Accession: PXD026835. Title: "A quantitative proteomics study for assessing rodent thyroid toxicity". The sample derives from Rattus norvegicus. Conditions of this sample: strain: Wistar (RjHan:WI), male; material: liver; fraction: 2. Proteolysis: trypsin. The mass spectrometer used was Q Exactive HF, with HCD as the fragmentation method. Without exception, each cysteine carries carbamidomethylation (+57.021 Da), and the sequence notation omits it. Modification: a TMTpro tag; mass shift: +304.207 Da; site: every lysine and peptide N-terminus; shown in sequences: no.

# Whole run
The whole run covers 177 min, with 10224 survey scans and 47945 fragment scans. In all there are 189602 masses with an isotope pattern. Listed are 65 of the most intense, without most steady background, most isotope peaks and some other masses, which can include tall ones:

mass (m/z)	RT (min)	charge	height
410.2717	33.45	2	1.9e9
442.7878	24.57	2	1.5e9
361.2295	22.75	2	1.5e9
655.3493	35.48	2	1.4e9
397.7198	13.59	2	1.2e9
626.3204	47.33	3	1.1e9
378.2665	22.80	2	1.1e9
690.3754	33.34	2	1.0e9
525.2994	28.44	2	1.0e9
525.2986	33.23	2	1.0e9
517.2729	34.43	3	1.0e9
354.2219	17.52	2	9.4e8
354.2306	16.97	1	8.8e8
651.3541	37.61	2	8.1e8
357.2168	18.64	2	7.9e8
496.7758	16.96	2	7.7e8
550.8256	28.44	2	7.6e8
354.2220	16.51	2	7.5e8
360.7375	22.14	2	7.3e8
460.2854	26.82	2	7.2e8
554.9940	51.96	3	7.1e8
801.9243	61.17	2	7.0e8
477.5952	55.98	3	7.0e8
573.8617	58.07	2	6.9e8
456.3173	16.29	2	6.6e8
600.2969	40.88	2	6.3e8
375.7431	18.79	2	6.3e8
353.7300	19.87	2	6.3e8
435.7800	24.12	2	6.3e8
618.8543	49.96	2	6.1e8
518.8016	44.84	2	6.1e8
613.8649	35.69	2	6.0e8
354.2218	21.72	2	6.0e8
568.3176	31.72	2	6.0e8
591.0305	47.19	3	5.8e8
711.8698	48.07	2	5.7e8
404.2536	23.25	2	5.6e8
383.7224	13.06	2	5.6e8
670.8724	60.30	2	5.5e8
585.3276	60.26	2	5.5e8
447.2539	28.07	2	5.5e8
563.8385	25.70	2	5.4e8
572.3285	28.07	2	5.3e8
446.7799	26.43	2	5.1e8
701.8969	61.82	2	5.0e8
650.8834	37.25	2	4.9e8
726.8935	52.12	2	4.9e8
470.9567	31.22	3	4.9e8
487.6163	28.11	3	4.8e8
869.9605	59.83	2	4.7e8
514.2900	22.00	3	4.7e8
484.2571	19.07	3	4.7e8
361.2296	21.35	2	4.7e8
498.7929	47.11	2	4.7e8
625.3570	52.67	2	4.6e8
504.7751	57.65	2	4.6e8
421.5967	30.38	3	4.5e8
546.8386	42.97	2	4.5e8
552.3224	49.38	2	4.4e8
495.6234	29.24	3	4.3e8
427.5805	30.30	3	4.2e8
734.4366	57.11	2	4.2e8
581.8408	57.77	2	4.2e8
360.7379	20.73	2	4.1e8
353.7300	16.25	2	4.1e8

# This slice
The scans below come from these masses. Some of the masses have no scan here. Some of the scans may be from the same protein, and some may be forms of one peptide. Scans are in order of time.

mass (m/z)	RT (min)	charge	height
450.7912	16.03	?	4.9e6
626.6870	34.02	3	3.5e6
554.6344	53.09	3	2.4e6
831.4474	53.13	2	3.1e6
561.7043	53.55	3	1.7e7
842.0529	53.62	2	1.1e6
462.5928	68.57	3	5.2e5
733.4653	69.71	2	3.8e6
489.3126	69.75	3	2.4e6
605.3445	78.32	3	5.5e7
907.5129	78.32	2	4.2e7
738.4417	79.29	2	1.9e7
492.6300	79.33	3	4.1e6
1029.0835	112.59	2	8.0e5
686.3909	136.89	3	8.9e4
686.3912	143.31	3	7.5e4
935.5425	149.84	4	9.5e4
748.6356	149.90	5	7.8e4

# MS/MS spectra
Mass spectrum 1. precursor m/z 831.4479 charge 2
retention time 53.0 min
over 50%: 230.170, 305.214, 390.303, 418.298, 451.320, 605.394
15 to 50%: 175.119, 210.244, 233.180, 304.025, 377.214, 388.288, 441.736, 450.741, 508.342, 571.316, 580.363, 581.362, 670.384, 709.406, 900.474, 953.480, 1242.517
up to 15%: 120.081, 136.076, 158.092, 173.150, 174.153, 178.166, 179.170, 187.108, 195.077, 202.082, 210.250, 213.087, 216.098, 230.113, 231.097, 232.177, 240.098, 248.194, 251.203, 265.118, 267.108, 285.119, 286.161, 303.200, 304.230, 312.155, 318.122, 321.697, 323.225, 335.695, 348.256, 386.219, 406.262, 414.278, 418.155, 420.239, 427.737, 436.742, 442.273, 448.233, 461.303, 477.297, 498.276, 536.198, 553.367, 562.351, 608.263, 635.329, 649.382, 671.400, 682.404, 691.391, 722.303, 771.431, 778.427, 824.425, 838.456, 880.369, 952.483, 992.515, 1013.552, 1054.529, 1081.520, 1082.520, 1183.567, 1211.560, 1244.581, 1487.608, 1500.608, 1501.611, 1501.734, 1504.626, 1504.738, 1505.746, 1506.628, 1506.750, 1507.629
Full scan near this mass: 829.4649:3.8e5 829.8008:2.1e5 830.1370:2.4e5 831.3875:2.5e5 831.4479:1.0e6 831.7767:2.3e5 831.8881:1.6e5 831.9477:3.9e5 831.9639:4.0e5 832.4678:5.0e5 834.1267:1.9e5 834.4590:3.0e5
Match: IYEQDEEK - 0.99
Assigned peaks: imm(Y) 136.076, intact tag 305.214, a1+ 390.303, b1+ 418.298, y1+ 451.320, internal-YEQD 536.198, a2+ 553.367, y2-H2O+ 562.351, y2+ 580.363, b2+ 581.362, a3+ 682.404, y3-H2O+ 691.391, y3+ 709.406, y4+ 824.425, b4+ 838.456, y5+ 952.483, b5+ 953.480, a6+ 1054.529, y6+ 1081.520, b6+ 1082.520, a7+ 1183.567, b7+ 1211.560, y7+ 1244.581

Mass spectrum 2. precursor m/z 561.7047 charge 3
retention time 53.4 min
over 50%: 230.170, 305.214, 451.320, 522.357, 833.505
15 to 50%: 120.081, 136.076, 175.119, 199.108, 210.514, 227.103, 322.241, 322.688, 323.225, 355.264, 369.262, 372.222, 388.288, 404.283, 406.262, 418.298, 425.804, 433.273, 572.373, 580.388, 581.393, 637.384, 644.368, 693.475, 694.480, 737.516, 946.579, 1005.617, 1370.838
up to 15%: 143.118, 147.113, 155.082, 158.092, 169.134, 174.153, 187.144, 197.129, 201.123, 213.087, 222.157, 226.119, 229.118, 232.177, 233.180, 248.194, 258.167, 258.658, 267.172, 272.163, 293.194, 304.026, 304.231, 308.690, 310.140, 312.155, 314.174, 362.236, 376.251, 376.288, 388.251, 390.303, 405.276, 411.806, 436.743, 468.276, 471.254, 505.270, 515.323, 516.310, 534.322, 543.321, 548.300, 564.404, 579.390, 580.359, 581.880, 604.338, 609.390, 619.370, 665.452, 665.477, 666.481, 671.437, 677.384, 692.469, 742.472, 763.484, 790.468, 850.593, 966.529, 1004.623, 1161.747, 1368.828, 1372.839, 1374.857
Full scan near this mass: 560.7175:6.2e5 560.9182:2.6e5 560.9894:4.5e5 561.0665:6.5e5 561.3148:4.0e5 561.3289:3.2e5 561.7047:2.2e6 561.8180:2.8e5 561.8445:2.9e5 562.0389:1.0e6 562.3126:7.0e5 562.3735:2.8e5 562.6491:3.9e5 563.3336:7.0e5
Match: KLPVDAK - 0.95
Assigned peaks: intact tag 305.214, internal-PVD 312.155, b1++ 369.262, b2++ 425.804, y1+ 451.320, y2+ 522.357, b5-H2O++ 572.373, y3-H2O+ 619.370, y3+ 637.384, b1+ 737.516, y5+ 833.505, b2+ 850.593, b5+ 1161.747

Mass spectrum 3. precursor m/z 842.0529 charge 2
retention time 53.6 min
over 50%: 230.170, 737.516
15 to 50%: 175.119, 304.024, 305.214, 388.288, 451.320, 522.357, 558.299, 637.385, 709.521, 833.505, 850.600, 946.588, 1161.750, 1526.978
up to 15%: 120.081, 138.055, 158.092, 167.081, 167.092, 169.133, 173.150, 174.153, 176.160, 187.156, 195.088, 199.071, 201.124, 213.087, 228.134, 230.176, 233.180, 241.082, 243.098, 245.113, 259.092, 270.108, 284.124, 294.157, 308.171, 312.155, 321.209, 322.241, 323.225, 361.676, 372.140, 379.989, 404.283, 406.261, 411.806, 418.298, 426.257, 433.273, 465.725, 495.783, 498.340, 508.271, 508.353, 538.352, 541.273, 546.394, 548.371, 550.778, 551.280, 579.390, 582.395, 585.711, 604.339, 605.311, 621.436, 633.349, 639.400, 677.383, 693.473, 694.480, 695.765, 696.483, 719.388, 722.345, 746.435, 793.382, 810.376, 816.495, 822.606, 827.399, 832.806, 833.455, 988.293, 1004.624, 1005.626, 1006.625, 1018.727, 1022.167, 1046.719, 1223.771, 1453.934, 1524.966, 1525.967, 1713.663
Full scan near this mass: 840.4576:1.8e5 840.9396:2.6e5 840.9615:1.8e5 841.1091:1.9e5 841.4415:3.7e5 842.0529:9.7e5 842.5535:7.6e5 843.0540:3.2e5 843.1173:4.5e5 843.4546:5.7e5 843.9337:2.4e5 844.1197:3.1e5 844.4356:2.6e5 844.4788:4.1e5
The same neutral mass as scan 2, at another charge and at about the same time. Shared peaks include scan 2's b1+, b2+, b5+, y1+, y2+, y3+ and y5+.
Match: KLPVDAK - 0.95
Assigned peaks: intact tag 305.214, internal-PVD 312.155, y1+ 451.320, y2+ 522.357, y3+ 637.385, a1+ 709.521, b1+ 737.516, a2+ 822.606, y5+ 833.505, b2+ 850.600, y6+ 946.588, a4+ 1018.727, b4+ 1046.719, b5+ 1161.750

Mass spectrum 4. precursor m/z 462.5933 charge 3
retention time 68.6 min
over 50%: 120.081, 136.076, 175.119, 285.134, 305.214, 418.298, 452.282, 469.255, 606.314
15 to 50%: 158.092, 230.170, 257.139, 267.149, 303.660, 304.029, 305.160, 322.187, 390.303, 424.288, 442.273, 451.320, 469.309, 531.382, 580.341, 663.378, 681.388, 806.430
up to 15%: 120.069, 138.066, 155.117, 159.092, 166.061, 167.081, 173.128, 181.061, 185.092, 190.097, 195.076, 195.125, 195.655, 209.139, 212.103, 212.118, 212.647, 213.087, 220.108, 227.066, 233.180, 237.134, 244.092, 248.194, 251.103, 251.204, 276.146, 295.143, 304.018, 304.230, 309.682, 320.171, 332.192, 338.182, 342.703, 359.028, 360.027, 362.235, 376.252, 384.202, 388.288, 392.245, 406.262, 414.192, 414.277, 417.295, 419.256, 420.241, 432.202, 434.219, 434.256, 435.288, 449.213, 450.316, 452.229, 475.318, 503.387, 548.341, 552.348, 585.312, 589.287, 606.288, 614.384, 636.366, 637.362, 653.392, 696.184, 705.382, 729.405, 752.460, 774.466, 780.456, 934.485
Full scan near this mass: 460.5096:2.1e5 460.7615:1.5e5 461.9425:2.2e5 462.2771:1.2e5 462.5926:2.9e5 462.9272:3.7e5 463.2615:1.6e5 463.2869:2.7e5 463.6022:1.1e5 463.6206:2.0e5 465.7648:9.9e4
Match: FQTVHFFR - 0.99
Assigned peaks: imm(F) 120.081, y1-NH3+ 158.092, y1+ 175.119, internal-VH-CO 209.139, internal-VH 237.134, internal-HF-CO 257.139, internal-FF-CO 267.149, internal-HF 285.134, internal-FF 295.143, y4++ 303.660, y2-NH3+ 305.160, intact tag 305.214, internal-TVH-H2O 320.171, y2+ 322.187, internal-TVH 338.182, internal-VHF 384.202, a1+ 424.288, internal-HFF 432.202, y3-NH3+ 452.229, b1+ 452.282, y3+ 469.255, a2+ 552.348, b2+ 580.341, y4-NH3+ 589.287, y4+ 606.314, a3+ 653.392, b3-H2O+ 663.378, b3+ 681.388, y5+ 705.382, a4+ 752.460, b4+ 780.456, y6+ 806.430, y7+ 934.485

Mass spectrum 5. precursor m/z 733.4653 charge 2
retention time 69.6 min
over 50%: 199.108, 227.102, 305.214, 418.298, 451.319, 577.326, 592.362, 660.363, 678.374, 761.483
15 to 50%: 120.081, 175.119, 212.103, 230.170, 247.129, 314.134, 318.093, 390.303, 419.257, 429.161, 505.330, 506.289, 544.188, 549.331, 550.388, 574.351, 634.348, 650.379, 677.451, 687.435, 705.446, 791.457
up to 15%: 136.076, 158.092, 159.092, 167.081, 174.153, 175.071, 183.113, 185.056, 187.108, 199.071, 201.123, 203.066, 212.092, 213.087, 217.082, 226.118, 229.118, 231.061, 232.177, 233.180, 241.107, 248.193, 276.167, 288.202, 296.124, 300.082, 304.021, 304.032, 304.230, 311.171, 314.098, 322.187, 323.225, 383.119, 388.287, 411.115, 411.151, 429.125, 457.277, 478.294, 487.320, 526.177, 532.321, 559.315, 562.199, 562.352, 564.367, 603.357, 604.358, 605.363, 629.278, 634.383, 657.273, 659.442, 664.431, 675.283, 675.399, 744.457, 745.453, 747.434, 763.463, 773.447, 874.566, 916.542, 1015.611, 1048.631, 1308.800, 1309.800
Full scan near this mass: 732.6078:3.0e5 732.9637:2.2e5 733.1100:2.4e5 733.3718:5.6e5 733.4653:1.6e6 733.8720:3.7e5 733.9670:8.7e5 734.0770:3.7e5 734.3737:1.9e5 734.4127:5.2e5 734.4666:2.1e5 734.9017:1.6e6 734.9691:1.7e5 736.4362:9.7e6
Match: ISSLPNVK - 0.99
Assigned peaks: intact tag 305.214, internal-PNV 311.171, a1+ 390.303, b1+ 418.298, y1+ 451.319, b2-H2O+ 487.320, b2+ 505.330, y2+ 550.388, a3+ 564.367, b3-H2O+ 574.351, b3+ 592.362, y3+ 664.431, a4+ 677.451, b4-H2O+ 687.435, b4+ 705.446, y4-NH3+ 744.457, y4+ 761.483, y5+ 874.566, b6+ 916.542, b7+ 1015.611, y7+ 1048.631

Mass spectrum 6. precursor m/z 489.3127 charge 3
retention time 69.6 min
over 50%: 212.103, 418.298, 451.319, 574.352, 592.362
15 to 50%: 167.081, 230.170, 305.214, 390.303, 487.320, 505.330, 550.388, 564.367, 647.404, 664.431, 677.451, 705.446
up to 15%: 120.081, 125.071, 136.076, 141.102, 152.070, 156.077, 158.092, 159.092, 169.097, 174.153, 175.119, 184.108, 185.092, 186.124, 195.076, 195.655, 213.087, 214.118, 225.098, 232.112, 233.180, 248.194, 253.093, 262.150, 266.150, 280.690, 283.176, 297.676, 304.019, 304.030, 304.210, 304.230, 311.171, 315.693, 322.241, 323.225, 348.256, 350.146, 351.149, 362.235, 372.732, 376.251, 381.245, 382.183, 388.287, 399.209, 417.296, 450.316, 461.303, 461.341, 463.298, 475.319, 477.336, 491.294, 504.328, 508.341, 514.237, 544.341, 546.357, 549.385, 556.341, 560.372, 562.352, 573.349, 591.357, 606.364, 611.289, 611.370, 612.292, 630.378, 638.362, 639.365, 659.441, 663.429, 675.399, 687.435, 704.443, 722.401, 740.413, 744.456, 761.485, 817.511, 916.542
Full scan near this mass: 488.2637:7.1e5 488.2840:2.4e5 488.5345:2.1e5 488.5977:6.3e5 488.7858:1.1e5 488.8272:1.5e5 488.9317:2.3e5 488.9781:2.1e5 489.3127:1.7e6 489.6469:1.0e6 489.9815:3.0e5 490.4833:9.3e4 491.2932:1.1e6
The same neutral mass as scan 5, in a different charge state and at about the same time. The peaks in common include that scan's b2+, b3+, b4+, b6+, y1+, y2+, y3+ and y4+.
Match: ISSLPNVK - 0.99
Assigned peaks: internal-PN-CO 184.108, internal-NV-CO 186.124, internal-PN 212.103, internal-NV 214.118, intact tag 305.214, internal-PNV 311.171, y4-NH3++ 372.732, y4++ 381.245, a1+ 390.303, b1+ 418.298, y1+ 451.319, a2+ 477.336, b2-H2O+ 487.320, b2+ 505.330, y2+ 550.388, a3+ 564.367, b3-H2O+ 574.352, b3+ 592.362, y3-NH3+ 647.404, y3+ 664.431, a4+ 677.451, b4-H2O+ 687.435, b4+ 705.446, y4-NH3+ 744.456, y4+ 761.485, b6+ 916.542

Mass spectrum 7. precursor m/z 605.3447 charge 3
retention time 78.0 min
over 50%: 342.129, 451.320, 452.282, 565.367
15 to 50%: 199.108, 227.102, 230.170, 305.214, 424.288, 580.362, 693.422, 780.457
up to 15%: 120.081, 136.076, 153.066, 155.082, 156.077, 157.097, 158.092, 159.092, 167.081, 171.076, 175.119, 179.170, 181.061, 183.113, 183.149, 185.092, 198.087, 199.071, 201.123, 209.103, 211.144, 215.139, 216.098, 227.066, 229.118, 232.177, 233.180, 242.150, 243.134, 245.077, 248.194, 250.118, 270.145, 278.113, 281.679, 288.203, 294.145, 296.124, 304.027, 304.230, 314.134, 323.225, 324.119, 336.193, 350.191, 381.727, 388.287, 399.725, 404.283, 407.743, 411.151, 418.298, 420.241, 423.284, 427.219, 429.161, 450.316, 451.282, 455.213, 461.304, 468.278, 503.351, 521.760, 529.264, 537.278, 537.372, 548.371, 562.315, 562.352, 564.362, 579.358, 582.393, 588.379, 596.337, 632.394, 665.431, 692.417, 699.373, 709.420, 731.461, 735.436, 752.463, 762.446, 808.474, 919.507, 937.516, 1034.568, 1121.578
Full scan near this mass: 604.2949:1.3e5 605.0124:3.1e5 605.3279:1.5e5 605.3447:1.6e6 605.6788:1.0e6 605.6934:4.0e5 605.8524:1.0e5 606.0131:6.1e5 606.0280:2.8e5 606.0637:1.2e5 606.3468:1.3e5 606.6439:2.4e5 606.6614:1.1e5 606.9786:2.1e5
Match: FIQSPEDLEK - 0.99
Assigned peaks: imm(F) 120.081, internal-SP-CO 157.097, internal-SP-H2O 167.081, internal-SP 185.092, internal-QS-H2O 198.087, internal-PE-CO 199.108, internal-DL-CO 201.123, internal-LE-CO 215.139, internal-QS 216.098, internal-ED-H2O 227.066, internal-PE 227.102, internal-DL 229.118, internal-IQ 242.150, internal-LE 243.134, internal-ED 245.077, y2-H2O++ 281.679, internal-SPE-H2O 296.124, intact tag 305.214, internal-SPE 314.134, internal-PED-H2O 324.119, internal-PED 342.129, a1+ 424.288, internal-SPED 429.161, y1+ 451.320, b1+ 452.282, internal-PEDL 455.213, a2+ 537.372, y2-H2O+ 562.352, b2+ 565.367, y2+ 580.362, a3+ 665.431, b3+ 693.422, a4+ 752.463, b4-H2O+ 762.446, b4+ 780.457, y4+ 808.474, y5-H2O+ 919.507, y5+ 937.516, y6+ 1034.568, b7+ 1121.578

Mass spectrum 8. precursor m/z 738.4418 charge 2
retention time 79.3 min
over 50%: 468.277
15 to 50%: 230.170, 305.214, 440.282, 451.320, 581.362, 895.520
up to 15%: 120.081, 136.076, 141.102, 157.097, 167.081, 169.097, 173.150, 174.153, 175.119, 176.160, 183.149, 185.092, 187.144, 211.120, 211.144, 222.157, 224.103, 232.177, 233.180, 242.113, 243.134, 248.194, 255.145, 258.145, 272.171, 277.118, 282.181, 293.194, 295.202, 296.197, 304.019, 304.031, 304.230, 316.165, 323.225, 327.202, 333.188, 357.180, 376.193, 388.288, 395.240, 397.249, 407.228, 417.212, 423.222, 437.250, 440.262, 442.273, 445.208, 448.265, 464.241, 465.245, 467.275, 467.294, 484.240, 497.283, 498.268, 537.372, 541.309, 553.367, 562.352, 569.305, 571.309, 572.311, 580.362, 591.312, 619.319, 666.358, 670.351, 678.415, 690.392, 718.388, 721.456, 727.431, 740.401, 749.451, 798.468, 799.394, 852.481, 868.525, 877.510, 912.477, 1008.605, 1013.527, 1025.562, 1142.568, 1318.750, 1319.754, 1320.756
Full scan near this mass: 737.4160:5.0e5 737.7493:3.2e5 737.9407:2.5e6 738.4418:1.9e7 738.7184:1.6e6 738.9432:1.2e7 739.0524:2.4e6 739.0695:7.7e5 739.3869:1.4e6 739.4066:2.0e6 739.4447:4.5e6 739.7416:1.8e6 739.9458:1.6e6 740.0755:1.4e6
Match: YLPAFEK - 0.99
Assigned peaks: imm(F) 120.081, imm(Y) 136.076, internal-PA-CO 141.102, internal-PA 169.097, internal-LP-CO 183.149, internal-LP 211.144, internal-FE 277.118, internal-LPA 282.181, intact tag 305.214, internal-PAF 316.165, a1+ 440.282, internal-PAFE 445.208, y5++ 448.265, y1+ 451.320, b1+ 468.277, a2+ 553.367, y2-H2O+ 562.352, y2+ 580.362, b2+ 581.362, b3+ 678.415, a4+ 721.456, y3+ 727.431, b4+ 749.451, y4+ 798.468, y5-H2O+ 877.510, y5+ 895.520, y6+ 1008.605, b6+ 1025.562
Likely interfering peptide: CPGVPSGLETLEETPAPR (3+, m/z 738.72): y1+ 175.119, y2+ 272.171, y4+ 440.262, y5+ 541.309, b3+ 619.319, y6+ 670.351, b4+ 718.388, y7+ 799.394, y8+ 912.477, y9+ 1013.527, y10+ 1142.568

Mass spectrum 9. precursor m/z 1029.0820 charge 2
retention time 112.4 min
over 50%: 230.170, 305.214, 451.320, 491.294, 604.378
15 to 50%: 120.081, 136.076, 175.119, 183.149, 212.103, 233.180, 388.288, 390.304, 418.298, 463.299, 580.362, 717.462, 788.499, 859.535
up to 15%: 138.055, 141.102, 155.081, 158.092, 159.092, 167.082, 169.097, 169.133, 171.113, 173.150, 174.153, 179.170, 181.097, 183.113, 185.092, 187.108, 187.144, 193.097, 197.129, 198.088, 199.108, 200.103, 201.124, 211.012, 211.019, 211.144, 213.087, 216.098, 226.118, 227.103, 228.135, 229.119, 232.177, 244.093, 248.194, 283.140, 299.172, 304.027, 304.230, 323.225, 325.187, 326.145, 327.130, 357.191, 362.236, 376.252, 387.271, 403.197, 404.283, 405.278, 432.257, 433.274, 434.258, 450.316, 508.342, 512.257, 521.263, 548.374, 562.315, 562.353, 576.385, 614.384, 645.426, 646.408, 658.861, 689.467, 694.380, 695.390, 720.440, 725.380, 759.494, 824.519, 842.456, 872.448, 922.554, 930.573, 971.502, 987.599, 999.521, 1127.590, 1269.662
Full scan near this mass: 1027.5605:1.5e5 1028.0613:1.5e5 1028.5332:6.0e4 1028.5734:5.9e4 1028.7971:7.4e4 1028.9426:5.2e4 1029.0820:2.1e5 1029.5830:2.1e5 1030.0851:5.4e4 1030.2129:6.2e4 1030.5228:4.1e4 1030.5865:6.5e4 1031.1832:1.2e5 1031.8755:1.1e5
Match: WLLAAAGVEFDEK - 0.99
Assigned peaks: imm(F) 120.081, imm(W) 159.092, internal-AAG 200.103, internal-AGV 228.135, internal-AAGV 299.172, intact tag 305.214, y1+ 451.320, a1+ 463.299, b1+ 491.294, y2-H2O+ 562.353, a2+ 576.385, y2+ 580.362, b2+ 604.378, a3+ 689.467, y3+ 695.390, b3+ 717.462, b4+ 788.499, y4+ 842.456, b5+ 859.535, b6+ 930.573, y5+ 971.502, b7+ 987.599, y7+ 1127.590, y9+ 1269.662

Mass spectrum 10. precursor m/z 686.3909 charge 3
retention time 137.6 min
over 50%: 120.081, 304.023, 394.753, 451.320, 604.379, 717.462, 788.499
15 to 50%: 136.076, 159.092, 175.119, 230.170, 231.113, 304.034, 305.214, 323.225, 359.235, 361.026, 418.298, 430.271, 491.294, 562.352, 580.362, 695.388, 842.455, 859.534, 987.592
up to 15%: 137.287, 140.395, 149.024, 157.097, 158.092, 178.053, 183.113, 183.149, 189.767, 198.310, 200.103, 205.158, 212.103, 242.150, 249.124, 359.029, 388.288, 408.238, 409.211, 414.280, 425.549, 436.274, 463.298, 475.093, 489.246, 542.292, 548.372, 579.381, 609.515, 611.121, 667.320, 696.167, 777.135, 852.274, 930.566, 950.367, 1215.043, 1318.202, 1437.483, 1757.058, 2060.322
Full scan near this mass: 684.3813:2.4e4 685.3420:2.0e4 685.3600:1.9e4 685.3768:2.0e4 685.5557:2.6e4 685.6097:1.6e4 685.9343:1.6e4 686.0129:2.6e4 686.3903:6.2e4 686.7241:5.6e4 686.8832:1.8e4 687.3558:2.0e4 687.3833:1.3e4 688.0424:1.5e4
The same neutral mass as scan 9, at another charge, but 25 min later. The peaks in common include that scan's b4+, b5+, b6+, b7+, y1+, y2+, y3+ and y4+.
Match: WLLAAAGVEFDEK - 0.99
Assigned peaks: imm(F) 120.081, internal-GV 157.097, imm(W) 159.092, internal-AAG 200.103, intact tag 305.214, y1+ 451.320, a1+ 463.298, b1+ 491.294, y2-H2O+ 562.352, y2+ 580.362, b2+ 604.379, y3+ 695.388, b3+ 717.462, b4+ 788.499, y4+ 842.455, b5+ 859.534, b6+ 930.566, b7+ 987.592

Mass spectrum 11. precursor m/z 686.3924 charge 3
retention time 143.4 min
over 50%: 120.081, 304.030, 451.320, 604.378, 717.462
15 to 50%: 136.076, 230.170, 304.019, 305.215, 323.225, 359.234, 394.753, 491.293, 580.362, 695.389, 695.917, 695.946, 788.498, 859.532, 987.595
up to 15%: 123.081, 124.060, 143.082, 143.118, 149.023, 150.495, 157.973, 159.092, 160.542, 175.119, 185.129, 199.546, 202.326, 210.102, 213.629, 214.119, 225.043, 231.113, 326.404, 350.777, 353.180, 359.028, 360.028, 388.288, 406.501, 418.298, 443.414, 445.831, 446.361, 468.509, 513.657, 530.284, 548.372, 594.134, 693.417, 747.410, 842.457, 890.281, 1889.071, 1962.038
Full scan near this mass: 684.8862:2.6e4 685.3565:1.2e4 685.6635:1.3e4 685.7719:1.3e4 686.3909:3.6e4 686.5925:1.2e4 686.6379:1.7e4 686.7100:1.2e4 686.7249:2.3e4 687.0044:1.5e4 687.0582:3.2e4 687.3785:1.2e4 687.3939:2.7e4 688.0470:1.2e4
Same precursor as scan 10, but 6 min later. Recurring here: scan 10's b3+, b4+, b5+, b7+, y1+, y2+, y3+ and y4+.
Match: WLLAAAGVEFDEK - 0.99
Assigned peaks: imm(F) 120.081, internal-AA 143.082, imm(W) 159.092, internal-LA 185.129, internal-AAA 214.119, intact tag 305.215, y1+ 451.320, b1+ 491.293, y2+ 580.362, b2+ 604.378, y3+ 695.389, b3+ 717.462, b4+ 788.498, y4+ 842.457, b5+ 859.532, b7+ 987.595

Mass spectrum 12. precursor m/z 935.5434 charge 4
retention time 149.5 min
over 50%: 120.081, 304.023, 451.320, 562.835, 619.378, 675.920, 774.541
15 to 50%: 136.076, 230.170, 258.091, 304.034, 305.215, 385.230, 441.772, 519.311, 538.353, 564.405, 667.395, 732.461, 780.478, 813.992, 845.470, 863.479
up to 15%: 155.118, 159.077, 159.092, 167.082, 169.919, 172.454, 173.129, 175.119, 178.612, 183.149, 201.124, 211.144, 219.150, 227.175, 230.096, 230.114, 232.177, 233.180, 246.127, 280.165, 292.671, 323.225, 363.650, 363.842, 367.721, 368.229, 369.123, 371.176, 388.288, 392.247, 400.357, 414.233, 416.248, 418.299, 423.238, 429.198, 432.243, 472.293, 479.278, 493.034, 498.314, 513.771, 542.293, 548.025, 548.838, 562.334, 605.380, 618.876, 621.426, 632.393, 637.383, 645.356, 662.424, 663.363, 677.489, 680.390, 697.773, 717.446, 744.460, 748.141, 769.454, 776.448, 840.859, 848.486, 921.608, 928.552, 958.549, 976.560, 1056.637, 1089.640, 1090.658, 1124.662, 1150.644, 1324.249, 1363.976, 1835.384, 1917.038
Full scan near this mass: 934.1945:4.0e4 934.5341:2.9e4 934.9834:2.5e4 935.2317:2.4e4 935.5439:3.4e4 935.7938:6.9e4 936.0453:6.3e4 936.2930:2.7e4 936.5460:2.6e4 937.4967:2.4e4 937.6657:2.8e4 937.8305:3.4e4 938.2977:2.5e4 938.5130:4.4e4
Match: VDIHLLELLLYVEEFDASLLTSFPLLK - 0.99
Assigned peaks: imm(F) 120.081, imm(Y) 136.076, internal-AS 159.077, internal-SL-CO 173.129, internal-PL-CO 183.149, internal-SL 201.124, internal-PL 211.144, internal-LL 227.175, intact tag 305.215, b4++ 385.230, b5++ 441.772, y1+ 451.320, b6++ 498.314, b2+ 519.311, b7++ 562.835, y2+ 564.405, b8++ 619.378, b3+ 632.393, b9++ 675.920, y3+ 677.489, b10++ 732.461, b4+ 769.454, y4+ 774.541, b11++ 813.992, y5+ 921.608, b7+ 1124.662

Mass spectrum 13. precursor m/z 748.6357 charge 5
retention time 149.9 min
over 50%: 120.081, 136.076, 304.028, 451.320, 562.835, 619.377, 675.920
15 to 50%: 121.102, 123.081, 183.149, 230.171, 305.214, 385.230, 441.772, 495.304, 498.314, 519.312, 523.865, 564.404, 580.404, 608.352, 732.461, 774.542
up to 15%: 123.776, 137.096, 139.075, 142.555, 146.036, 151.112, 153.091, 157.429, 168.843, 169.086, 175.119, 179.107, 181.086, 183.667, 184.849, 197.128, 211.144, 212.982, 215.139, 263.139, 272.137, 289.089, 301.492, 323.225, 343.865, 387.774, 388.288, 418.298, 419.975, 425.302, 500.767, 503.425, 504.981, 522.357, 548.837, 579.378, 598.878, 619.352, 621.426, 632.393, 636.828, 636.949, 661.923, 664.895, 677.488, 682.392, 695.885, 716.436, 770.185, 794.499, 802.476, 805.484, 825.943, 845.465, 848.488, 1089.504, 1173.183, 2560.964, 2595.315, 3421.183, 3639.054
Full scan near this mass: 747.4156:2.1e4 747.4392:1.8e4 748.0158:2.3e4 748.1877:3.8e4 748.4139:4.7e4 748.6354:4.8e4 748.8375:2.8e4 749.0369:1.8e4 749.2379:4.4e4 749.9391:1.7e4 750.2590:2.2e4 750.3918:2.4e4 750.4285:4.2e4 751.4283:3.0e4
Same neutral mass as scan 12, in a different charge state and at about the same time. The peaks in common include that scan's b7++, b8++, b9++, b10++, y1+, y2+, y3+ and y4+.
Match: VDIHLLELLLYVEEFDASLLTSFPLLK - 0.99
Assigned peaks: imm(F) 120.081, imm(Y) 136.076, internal-PL-CO 183.149, internal-LT-H2O 197.128, internal-PL 211.144, internal-LT 215.139, internal-YV 263.139, intact tag 305.214, b4++ 385.230, y4++ 387.774, b5++ 441.772, y1+ 451.320, b6++ 498.314, b2+ 519.312, b7++ 562.835, y2+ 564.404, b8++ 619.377, b3+ 632.393, b9++ 675.920, y3+ 677.488, b10++ 732.461, y4+ 774.542

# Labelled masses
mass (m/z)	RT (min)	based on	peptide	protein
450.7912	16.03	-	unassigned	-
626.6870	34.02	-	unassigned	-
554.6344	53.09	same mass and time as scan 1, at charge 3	IYEQDEEK	Glod4
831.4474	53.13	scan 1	IYEQDEEK	Glod4
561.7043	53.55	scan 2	KLPVDAK	Gsta1
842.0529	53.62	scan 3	KLPVDAK	Gsta1
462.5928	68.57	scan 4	FQTVHFFR	Glod4
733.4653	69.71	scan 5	ISSLPNVK	Gsta1 (or a close relative)
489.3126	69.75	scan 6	ISSLPNVK	Gsta1 (or a close relative)
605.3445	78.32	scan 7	FIQSPEDLEK	Gsta1
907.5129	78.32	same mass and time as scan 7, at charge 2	FIQSPEDLEK	Gsta1
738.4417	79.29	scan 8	YLPAFEK	Gsta1 (or a close relative)
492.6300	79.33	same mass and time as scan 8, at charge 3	YLPAFEK	Gsta1 (or a close relative)
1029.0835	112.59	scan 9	WLLAAAGVEFDEK	Gsta1
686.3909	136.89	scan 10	WLLAAAGVEFDEK	Gsta1
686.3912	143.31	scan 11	WLLAAAGVEFDEK	Gsta1
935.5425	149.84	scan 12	VDIHLLELLLYVEEFDASLLTSFPLLK	Gsta1 (or a close relative)
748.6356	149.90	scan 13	VDIHLLELLLYVEEFDASLLTSFPLLK	Gsta1 (or a close relative)

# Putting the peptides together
- Scans 1 and 4: 2 peptides of Glyoxalase domain-containing protein 4 (Glod4, Q5I0D1). These scans cover residues 17-24 and 163-170 of its 298 residues.
- Scans 2, 3, 5, 6, 7, 8, 9, 10, 11, 12 and 13: 6 peptides of Glutathione S-transferase alpha-1 (Gsta1, P00502). These scans cover residues 21-43, 132-138, 156-182, 188-195 and 205-211 of its 222 residues. 3 of the peptides could also come from a close relative.